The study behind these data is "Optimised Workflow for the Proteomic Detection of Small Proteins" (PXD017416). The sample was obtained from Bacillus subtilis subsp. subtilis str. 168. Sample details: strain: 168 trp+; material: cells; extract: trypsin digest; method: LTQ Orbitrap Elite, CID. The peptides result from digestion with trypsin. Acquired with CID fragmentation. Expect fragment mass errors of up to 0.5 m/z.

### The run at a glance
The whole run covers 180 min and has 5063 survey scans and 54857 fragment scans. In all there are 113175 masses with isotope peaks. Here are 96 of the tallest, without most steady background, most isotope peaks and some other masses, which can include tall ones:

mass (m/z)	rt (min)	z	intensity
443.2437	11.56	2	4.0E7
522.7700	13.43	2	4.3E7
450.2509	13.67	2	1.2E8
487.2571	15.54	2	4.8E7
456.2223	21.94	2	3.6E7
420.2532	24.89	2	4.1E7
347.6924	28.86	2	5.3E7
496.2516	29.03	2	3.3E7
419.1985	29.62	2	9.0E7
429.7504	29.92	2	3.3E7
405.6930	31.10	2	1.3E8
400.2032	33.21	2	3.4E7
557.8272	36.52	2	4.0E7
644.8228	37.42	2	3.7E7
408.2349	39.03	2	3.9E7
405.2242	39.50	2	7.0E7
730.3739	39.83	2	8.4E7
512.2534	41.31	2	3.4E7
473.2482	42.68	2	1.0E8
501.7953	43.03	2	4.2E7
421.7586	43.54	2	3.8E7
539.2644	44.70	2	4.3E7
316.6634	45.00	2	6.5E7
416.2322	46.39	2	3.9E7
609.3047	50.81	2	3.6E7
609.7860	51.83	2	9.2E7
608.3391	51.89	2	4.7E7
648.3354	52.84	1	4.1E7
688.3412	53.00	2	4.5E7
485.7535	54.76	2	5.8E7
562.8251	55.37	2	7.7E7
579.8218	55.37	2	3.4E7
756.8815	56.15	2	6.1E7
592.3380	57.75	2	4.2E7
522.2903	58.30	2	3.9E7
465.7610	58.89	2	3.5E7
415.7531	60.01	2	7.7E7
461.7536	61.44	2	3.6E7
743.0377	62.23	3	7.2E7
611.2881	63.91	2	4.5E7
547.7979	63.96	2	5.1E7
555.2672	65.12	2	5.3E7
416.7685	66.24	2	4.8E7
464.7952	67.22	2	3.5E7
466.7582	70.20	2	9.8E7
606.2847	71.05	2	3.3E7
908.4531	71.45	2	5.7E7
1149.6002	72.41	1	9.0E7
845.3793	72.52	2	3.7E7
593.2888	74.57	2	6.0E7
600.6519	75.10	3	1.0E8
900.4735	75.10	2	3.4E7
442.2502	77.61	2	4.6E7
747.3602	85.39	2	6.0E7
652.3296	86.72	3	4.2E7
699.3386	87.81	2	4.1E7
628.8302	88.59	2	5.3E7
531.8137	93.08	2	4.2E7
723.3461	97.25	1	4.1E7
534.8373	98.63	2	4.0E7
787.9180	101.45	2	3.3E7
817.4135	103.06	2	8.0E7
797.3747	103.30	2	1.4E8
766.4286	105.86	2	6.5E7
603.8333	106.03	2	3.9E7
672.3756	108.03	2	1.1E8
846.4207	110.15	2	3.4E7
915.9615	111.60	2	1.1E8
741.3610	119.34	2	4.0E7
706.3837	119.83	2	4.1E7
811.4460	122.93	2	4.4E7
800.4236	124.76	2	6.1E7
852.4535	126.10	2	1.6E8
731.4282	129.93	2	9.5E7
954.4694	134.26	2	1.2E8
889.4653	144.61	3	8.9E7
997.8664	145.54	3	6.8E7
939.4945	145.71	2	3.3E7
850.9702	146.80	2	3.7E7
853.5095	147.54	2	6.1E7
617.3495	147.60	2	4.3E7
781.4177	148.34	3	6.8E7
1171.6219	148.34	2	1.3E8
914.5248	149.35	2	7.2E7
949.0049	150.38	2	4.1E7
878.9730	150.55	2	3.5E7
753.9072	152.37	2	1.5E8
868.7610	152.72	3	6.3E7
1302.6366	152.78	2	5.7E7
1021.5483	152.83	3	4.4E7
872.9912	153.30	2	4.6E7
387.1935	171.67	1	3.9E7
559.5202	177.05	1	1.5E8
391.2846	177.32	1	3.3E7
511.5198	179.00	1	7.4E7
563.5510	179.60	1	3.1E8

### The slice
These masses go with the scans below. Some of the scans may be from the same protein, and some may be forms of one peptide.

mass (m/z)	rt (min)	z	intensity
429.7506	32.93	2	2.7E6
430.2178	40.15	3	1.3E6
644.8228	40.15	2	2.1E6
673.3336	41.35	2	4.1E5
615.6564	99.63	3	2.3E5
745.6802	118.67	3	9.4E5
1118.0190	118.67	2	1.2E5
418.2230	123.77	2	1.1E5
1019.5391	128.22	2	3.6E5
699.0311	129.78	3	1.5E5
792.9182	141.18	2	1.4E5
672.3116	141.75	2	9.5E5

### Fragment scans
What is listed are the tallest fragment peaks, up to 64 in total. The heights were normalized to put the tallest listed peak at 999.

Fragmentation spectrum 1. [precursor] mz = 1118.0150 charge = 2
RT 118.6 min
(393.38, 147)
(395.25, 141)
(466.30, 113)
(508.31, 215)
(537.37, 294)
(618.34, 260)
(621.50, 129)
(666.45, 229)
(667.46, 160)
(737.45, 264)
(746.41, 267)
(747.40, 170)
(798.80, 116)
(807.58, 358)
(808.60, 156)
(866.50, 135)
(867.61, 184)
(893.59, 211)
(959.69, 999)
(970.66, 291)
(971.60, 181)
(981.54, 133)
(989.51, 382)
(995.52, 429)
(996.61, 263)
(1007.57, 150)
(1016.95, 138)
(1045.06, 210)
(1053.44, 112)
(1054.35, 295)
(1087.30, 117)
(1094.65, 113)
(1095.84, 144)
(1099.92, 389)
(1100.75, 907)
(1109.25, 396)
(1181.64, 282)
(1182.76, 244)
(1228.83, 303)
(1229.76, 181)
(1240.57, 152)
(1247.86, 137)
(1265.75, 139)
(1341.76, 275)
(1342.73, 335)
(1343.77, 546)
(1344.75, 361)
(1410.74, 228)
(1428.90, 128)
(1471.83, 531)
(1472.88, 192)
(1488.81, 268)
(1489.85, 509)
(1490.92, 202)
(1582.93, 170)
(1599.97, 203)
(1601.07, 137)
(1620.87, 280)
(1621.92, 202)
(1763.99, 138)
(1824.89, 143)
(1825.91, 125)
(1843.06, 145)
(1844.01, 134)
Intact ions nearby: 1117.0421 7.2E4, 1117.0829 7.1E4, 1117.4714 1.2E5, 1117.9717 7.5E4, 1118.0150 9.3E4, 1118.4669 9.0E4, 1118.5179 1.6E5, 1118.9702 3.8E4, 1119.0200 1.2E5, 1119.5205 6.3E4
Identified fragments: y3 at 393.38; y4 at 508.31; b5-H2O at 618.34; y5 at 621.50; b6-H2O at 746.41; y6 at 807.58; y6+i at 808.60; y7 at 970.66; y7+i at 971.60; y15^2 or b8-H2O at 989.51; b8 at 1007.57; y8 at 1099.92; p-H2O^2 at 1109.25; y9 at 1228.83; y9+i at 1229.76; b10 at 1265.75; y10 at 1343.77; y10+i at 1344.75; b11-H2O at 1410.74; y11 at 1471.83; y11+i at 1472.88; y12 at 1599.97; y12+i at 1601.07; b14-H2O at 1824.89; b14 at 1843.06; b14+i at 1844.01
Putative peptide: EQTNYQKDEEYWLDVFK (confidence 0.99)
From: Surfactin synthase subunit 2 (srfAB, Q04747)

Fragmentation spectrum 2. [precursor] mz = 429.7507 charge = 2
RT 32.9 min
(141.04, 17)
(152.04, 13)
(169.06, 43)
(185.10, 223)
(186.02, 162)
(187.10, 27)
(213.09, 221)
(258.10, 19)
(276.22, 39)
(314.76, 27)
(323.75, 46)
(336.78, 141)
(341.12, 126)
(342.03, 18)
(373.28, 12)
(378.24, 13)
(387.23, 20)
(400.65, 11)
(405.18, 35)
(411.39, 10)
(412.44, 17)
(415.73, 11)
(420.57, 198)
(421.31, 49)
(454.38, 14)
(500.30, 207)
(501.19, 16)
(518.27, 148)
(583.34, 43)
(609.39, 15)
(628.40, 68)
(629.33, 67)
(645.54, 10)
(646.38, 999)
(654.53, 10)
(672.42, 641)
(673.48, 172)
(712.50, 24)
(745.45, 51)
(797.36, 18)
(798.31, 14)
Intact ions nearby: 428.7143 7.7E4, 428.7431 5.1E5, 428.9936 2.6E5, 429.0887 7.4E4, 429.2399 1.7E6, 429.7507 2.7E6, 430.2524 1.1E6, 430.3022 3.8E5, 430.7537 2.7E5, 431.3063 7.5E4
Identified fragments: a2 at 185.10; b2 at 213.09; y2 at 276.22; y5-H2O^2 at 314.76; y5^2 at 323.75; b3 at 341.12; y3 at 405.18; p-H2O^2 at 420.57; y4-H2O at 500.30; y4 at 518.27; b5 at 583.34; y5-H2O at 628.40; y5 at 646.38; b6 at 712.50; y6 at 745.45
Putative peptide: LVQLEEK (confidence 0.99)
From: Surfactin synthase subunit 2 (srfAB, Q04747)

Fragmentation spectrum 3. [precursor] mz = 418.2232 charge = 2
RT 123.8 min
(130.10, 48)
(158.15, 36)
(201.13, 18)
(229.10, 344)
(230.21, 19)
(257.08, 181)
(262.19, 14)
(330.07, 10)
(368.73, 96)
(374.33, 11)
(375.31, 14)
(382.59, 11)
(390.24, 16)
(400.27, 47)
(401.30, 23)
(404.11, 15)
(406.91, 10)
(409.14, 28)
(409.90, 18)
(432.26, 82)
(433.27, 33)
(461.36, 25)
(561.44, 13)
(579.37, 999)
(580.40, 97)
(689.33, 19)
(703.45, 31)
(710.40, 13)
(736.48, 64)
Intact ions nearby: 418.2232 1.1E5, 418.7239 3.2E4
Identified fragments: y1-NH3 at 130.10; a2 at 229.10; b2 at 257.08; y2 at 262.19; y3 at 375.31; p-H2O^2 at 409.14; y4 at 432.26; b4 at 461.36; y5 at 579.37; y5+i at 580.40
Putative peptide: (+26)-VMFGLDK (confidence 0.55)
From: Surfactin synthase subunit 2 (srfAB, Q04747), if the peptide is right

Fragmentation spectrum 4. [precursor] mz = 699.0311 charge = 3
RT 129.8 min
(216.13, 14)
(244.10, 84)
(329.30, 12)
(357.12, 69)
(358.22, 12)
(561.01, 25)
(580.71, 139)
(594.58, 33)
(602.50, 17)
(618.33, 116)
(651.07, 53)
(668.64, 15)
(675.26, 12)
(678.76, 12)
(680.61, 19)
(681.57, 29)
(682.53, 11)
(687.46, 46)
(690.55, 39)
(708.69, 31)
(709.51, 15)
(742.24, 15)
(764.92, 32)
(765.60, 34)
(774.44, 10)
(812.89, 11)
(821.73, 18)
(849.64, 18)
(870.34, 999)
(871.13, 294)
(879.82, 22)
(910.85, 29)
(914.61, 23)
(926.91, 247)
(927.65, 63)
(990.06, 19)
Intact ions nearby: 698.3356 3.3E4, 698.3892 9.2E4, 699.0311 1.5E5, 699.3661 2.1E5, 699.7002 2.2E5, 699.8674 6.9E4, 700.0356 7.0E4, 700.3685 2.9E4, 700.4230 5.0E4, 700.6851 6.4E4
Identified fragments: b2 at 244.10; y15^3 at 580.71; y10^2 at 594.58; y16^3 at 618.33; y11^2 at 651.07; y12^2 at 708.69; y13^2 at 764.92; y15^2 at 870.34; y16^2 at 926.91
Putative peptide: (cam)-GELPILDLPADFERPAER (confidence 0.35)
From: Surfactin synthase subunit 2 (srfAB, Q04747), if the peptide is right

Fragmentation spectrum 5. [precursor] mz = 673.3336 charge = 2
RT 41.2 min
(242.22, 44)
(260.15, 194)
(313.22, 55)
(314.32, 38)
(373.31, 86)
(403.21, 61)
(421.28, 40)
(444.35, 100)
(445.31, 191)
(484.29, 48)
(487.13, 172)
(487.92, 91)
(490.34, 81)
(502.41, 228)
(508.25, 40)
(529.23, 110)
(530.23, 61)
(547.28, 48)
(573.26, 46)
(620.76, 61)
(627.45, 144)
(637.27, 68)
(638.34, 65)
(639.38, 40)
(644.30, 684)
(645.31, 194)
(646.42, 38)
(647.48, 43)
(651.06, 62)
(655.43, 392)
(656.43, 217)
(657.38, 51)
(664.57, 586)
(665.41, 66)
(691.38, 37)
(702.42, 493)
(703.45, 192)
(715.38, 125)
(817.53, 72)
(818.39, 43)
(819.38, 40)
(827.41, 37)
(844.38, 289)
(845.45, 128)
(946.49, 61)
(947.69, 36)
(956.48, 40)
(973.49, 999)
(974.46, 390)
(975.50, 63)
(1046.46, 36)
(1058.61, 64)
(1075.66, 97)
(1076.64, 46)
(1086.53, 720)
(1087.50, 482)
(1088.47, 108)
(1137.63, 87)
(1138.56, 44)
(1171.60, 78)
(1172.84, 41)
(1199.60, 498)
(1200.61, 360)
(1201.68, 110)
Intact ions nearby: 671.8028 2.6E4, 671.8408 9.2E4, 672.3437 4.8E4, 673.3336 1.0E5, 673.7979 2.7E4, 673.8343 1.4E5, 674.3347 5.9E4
Identified fragments: y2-H2O at 242.22; y2 at 260.15; y3 at 373.31; y4-H2O at 484.29; y4 at 502.41; b4 at 529.23; b5 at 644.30; b5+i at 645.31; p-H2O^2 at 664.57; y6 at 702.42; y6+i at 703.45; b6 at 715.38; y7 at 817.53; y7+i at 818.39; b7-NH3 at 827.41; b7 at 844.38; b7+i at 845.45; y8 at 946.49; b8-NH3 at 956.48; b8 at 973.49; b8+i at 974.46; y9 at 1075.66; y9+i at 1076.64; b9 at 1086.53; b9+i at 1087.50; a10 at 1171.60; b10 at 1199.60; b10+i at 1200.61
Putative peptide: (cam)-GREEDAEEIIK (confidence 0.40)
From: Surfactin synthase subunit 2 (srfAB, Q04747), if the peptide is right

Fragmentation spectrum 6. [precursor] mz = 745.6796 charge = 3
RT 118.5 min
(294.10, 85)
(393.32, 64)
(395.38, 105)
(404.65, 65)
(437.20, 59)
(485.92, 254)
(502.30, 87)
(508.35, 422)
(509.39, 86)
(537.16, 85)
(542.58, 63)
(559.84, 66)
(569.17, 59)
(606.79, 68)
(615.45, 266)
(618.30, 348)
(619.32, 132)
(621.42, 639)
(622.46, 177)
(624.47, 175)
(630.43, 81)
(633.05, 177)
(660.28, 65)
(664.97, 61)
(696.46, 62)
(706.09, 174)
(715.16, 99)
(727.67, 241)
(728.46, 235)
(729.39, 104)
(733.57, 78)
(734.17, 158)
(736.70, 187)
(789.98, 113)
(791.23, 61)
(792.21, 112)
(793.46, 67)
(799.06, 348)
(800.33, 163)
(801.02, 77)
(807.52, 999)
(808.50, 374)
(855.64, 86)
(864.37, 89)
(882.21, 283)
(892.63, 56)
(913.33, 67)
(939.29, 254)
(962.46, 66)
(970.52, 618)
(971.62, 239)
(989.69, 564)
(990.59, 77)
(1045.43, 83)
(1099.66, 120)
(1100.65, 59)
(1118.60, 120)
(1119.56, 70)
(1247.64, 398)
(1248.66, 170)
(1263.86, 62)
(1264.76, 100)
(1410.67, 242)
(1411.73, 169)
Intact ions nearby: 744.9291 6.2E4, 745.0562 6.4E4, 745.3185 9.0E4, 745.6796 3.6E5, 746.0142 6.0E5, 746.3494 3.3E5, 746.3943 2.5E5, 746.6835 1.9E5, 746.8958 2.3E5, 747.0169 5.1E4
Same neutral mass as scan 1, at another charge and at about the same time. Shared peaks include scan 1's y3, y4, y5, y6, y7 and y8.
Identified fragments: y2 at 294.10; y3 at 393.32; y4 at 508.35; y4+i at 509.39; b9-H2O^2 at 559.84; b9^2 at 569.17; b5-H2O at 618.30; y5 at 621.42; y5+i at 622.46; b10-H2O^2 at 624.47; y15^3 at 660.28; b11-H2O^2 at 706.09; b11^2 at 715.16; y11^2 at 736.70; b12-H2O^2 at 799.06; y12^2 at 800.33; y6 at 807.52; y6+i at 808.50; b13-H2O^2 at 855.64; b13^2 or a7 at 864.37; y13^2 at 882.21; b7 at 892.63; y14^2 at 939.29; b15-H2O^2 at 962.46; y7 at 970.52; y15^2 at 989.69; y8 at 1099.66; y8+i at 1100.65; b9-H2O at 1118.60; b10-H2O at 1247.64; b10-H2O+i at 1248.66; b11-H2O at 1410.67; b11-H2O+i at 1411.73
Putative peptide: EQTNYQKDEEYWLDVFK (confidence 0.99)
From: Surfactin synthase subunit 2 (srfAB, Q04747)

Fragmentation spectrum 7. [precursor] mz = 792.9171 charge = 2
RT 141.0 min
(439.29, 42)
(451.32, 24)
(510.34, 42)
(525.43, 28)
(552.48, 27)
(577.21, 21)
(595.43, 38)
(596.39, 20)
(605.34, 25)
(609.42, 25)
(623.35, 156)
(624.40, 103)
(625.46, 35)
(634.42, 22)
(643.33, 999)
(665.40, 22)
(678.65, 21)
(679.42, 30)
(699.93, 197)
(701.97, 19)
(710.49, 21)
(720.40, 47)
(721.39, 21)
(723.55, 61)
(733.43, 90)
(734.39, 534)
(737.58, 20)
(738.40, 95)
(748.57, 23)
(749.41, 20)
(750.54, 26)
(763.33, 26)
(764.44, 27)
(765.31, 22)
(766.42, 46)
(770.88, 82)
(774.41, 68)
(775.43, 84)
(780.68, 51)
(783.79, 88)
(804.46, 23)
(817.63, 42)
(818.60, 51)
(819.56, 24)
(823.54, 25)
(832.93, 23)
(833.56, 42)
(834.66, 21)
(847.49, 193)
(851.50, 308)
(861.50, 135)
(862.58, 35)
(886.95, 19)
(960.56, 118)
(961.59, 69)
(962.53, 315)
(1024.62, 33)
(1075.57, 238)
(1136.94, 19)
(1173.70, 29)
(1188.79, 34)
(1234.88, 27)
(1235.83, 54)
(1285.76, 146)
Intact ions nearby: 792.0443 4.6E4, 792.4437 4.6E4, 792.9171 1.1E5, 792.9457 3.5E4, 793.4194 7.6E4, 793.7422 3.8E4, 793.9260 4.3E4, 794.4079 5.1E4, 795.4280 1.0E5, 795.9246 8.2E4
Identified fragments: y3 at 451.32; b5 at 510.34; a6 at 595.43; b6-H2O at 605.34; b6 at 623.35; y11^2 at 643.33; y12^2 at 699.93; a7 at 710.49; b7-H2O at 720.40; b7-H2O+i at 721.39; y6 at 734.39; b7 at 738.40; y13^2 at 764.44; p-H2O^2 at 783.79; a8 at 823.54; b8-H2O at 833.56; b8-H2O+i at 834.66; y7 at 847.49; b8 at 851.50; y8 at 962.53; y9 at 1075.57; y10 at 1188.79; y11 at 1285.76
Putative peptide: GELPILDLPADFER (confidence 0.99)
From: Surfactin synthase subunit 2 (srfAB, Q04747)

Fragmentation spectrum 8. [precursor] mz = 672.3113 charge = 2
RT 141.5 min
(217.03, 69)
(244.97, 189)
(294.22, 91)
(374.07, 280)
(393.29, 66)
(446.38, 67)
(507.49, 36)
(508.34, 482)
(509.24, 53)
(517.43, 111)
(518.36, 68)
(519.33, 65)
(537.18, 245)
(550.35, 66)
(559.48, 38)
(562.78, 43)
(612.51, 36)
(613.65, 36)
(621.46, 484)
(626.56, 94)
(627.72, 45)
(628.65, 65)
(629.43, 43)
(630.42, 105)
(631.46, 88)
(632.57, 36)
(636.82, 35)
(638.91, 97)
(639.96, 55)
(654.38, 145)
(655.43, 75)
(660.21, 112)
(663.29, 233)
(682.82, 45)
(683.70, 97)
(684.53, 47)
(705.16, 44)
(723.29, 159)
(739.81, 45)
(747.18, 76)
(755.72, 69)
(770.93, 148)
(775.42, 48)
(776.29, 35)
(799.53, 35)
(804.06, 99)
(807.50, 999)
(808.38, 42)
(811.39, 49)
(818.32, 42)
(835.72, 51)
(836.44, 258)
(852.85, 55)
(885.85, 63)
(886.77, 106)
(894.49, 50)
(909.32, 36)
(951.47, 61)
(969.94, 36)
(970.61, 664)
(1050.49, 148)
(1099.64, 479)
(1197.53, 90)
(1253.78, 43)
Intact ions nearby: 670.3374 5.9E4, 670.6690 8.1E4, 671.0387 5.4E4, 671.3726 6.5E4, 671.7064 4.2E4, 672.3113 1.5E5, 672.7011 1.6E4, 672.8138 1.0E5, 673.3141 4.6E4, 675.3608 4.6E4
Against scan 1, the neutral mass is about 891.41 Da lighter. Shared peaks include that scan's y3, y4, y5, y6, y7 and y8. Shifted by that mass: scan 1's b10 to 374.07 (b3 here), b14 to 951.47 (b7 here).
Identified fragments: a2 at 217.03; b2 at 244.97; y2 at 294.22; b3 at 374.07; y3 at 393.29; y4 at 508.34; b4 at 537.18; y8^2 at 550.35; y5 at 621.46; p-H2O^2 at 663.29; b5 at 723.29; y6 at 807.50; b6-H2O at 818.32; b6 at 836.44; b7 at 951.47; y7 at 970.61; b8 at 1050.49; y8 at 1099.64; b9 at 1197.53
Putative peptide: DEEYWLDVFK (confidence 0.99)
From: Surfactin synthase subunit 2 (srfAB, Q04747)

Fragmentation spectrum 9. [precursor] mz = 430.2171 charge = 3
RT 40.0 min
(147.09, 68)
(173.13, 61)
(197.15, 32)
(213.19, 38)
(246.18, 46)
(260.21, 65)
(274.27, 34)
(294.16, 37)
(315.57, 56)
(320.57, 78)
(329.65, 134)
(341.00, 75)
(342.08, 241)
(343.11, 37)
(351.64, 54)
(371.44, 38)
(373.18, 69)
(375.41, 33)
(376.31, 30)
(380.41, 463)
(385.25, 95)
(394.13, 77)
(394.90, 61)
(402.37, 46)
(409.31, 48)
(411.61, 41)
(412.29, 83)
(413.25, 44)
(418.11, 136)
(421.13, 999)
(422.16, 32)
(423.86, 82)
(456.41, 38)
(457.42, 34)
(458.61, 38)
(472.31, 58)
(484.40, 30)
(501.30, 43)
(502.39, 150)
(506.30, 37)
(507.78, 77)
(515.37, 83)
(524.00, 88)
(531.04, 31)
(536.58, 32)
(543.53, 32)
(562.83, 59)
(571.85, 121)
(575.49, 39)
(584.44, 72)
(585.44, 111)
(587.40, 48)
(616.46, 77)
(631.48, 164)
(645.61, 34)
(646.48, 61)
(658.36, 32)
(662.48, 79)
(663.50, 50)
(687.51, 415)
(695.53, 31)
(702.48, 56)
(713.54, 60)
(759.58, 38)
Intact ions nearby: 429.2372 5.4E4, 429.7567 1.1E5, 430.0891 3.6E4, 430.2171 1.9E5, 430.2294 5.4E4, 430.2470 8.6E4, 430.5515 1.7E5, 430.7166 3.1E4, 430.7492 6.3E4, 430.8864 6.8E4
Identified fragments: y1 at 147.09; b2-NH3 at 197.15; y2 at 260.21; b5^2 at 294.16; b6^2 at 329.65; b7-H2O^2 at 385.25; b7^2 at 394.13; y7^2 at 409.31; b4 at 472.31; y4 at 502.39; b9^2 at 515.37; b10^2 at 571.85; y5 at 631.48; b6 at 658.36; y6 at 702.48
Putative peptide: GREEDAEEIIK (confidence 0.99)
From: Surfactin synthase subunit 2 (srfAB, Q04747)

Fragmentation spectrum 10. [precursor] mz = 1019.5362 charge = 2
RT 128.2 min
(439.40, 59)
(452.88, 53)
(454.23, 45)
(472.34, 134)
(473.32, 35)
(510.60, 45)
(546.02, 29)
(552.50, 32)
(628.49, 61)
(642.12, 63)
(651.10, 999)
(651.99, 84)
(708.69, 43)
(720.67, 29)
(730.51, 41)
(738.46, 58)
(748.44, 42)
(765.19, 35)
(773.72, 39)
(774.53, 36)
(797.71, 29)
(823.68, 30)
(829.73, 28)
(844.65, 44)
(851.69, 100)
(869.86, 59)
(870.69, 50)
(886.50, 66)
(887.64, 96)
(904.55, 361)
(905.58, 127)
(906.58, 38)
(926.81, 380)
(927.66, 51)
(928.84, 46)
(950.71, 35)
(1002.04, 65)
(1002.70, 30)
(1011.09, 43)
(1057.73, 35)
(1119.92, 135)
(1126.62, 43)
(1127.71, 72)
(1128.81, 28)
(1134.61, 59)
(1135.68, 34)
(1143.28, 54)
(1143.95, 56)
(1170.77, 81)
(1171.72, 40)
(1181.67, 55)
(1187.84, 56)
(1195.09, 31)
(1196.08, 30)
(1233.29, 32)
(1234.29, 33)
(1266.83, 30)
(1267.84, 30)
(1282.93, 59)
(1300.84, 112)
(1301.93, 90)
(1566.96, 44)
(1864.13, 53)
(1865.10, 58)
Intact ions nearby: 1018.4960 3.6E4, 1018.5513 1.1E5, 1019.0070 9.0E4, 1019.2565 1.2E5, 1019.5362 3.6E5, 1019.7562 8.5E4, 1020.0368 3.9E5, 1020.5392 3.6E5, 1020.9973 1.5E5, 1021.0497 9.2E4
Relative to scan 7, the neutral mass is about 453.24 Da heavier. Recurring here: scan 7's b7 and b8. Shifted by that mass, divided by the ion's charge: that scan's y3 to 904.55 (y7 here), y6 to 1187.84 (y10 here), y7 to 1300.84 (y11 here), y12^2 to 926.81 (y16^2 here).
Identified fragments: y4 at 472.34; y4+i at 473.32; y9^2 at 546.02; y5 at 628.49; y11^2 at 651.10; y12^2 at 708.69; b7-H2O at 720.67; b7 at 738.46; y13^2 at 765.19; a8 at 823.68; b8 at 851.69; y7-H2O at 886.50; y7-NH3 at 887.64; y7 at 904.55; y7+i at 905.58; y16^2 at 926.81; b11 at 1134.61; b11+i at 1135.68; y10-NH3 at 1170.77; y10-NH3+i at 1171.72; y10 at 1187.84; y11 at 1300.84; y11+i at 1301.93; b14 at 1566.96; b17 at 1864.13; b17+i at 1865.10
Putative peptide: GELPILDLPADFERPAER (confidence 0.99)
From: Surfactin synthase subunit 2 (srfAB, Q04747)

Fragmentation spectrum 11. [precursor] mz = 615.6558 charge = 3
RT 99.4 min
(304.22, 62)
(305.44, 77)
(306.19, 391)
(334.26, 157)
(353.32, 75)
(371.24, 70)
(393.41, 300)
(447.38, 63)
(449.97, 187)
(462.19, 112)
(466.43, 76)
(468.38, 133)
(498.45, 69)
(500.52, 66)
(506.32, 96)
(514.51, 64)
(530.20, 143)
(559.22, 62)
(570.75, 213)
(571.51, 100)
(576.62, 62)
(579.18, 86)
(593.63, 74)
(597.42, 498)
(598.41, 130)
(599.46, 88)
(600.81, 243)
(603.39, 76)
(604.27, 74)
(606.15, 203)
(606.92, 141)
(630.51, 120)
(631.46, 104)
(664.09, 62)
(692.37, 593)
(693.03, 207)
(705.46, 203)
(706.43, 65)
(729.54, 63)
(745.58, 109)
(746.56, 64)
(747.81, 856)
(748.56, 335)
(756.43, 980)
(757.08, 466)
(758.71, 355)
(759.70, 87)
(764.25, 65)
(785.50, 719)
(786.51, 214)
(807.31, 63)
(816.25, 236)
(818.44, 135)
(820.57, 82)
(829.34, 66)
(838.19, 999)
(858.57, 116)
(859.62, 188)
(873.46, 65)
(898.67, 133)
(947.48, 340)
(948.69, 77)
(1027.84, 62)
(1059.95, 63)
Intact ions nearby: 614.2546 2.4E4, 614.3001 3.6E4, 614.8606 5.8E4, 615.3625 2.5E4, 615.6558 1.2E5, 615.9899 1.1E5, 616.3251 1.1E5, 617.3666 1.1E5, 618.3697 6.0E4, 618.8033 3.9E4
Identified fragments: a2 at 306.19; b2 at 334.26; y6^2 at 393.41; y3 at 447.38; y7^2 at 449.97; b3 or y12^3 at 462.19; y8^2 at 514.51; y11^2 at 664.09; y12^2 at 692.37; b6 at 705.46; b6+i at 706.43; y13^2 at 756.43; y6 at 785.50; y6+i at 786.51; b7 at 818.44; y14^2 at 838.19; y7 at 898.67; b8 at 947.48
Putative peptide: (cam)-IYQGADLELPQIHYK (confidence 0.85)
From: Surfactin synthase subunit 2 (srfAB, Q04747)

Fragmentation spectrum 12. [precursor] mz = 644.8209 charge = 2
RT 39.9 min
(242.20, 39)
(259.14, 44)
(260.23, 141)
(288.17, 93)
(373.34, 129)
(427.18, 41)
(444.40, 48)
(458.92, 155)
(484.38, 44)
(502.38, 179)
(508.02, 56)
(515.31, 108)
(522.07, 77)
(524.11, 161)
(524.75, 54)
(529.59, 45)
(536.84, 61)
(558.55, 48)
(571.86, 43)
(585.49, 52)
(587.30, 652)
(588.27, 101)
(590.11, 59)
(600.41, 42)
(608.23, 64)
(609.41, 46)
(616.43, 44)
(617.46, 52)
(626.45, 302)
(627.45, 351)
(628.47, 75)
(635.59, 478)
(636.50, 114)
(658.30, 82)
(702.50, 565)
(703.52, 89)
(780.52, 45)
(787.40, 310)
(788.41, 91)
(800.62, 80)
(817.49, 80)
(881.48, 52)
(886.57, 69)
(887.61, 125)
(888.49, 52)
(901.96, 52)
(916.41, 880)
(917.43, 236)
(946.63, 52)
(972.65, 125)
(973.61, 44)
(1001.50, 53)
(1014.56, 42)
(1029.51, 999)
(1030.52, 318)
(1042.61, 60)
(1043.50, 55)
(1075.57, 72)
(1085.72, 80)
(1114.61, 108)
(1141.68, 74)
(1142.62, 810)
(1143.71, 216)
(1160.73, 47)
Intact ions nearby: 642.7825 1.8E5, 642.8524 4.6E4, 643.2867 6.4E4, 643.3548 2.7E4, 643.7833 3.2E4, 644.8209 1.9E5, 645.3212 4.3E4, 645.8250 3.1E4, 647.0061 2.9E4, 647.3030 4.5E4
The same neutral mass as scan 9, in a different charge state and at about the same time. Shared peaks include scan 9's b6, b9^2, y2, y4 and y6.
Identified fragments: y2-H2O at 242.20; y2 at 260.23; y3 at 373.34; a4 at 444.40; b8^2 at 458.92; y4-H2O at 484.38; y4 at 502.38; b9^2 at 515.31; b5 at 587.30; b5+i at 588.27; y10^2 at 616.43; p-H2O^2 at 635.59; b6 at 658.30; y6 at 702.50; y6+i at 703.52; b7 at 787.40; b7+i at 788.41; y7 at 817.49; b8 at 916.41; b8+i at 917.43; y8 at 946.63; a9 at 1001.50; b9 at 1029.51; b9+i at 1030.52; y9 at 1075.57; a10 at 1114.61; b10 at 1142.62; b10+i at 1143.71
Putative peptide: GREEDAEEIIK (confidence 0.99)
From: Surfactin synthase subunit 2 (srfAB, Q04747)

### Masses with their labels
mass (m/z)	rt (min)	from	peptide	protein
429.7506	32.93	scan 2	LVQLEEK	srfAB
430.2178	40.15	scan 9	GREEDAEEIIK	srfAB
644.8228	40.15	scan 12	GREEDAEEIIK	srfAB
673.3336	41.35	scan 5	(cam)-GREEDAEEIIK (only a guess)	srfAB, if the peptide is right
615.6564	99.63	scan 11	(cam)-IYQGADLELPQIHYK	srfAB
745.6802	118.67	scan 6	EQTNYQKDEEYWLDVFK	srfAB
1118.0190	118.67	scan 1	EQTNYQKDEEYWLDVFK	srfAB
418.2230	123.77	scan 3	(+26)-VMFGLDK (uncertain)	srfAB, if the peptide is right
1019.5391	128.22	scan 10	GELPILDLPADFERPAER	srfAB
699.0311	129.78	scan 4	(cam)-GELPILDLPADFERPAER (only a guess)	srfAB, if the peptide is right
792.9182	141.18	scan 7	GELPILDLPADFER	srfAB
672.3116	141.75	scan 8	DEEYWLDVFK	srfAB

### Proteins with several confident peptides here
- Scans 1, 2, 6, 7, 8, 9, 10, 11 and 12: 7 peptides of Surfactin synthase subunit 2 (srfAB, Q04747). These scans cover residues 1139-1149, 1167-1173, 1201-1215 and 1223-1257 of its 3583 residues. Scans 3, 4 and 5 may belong here too.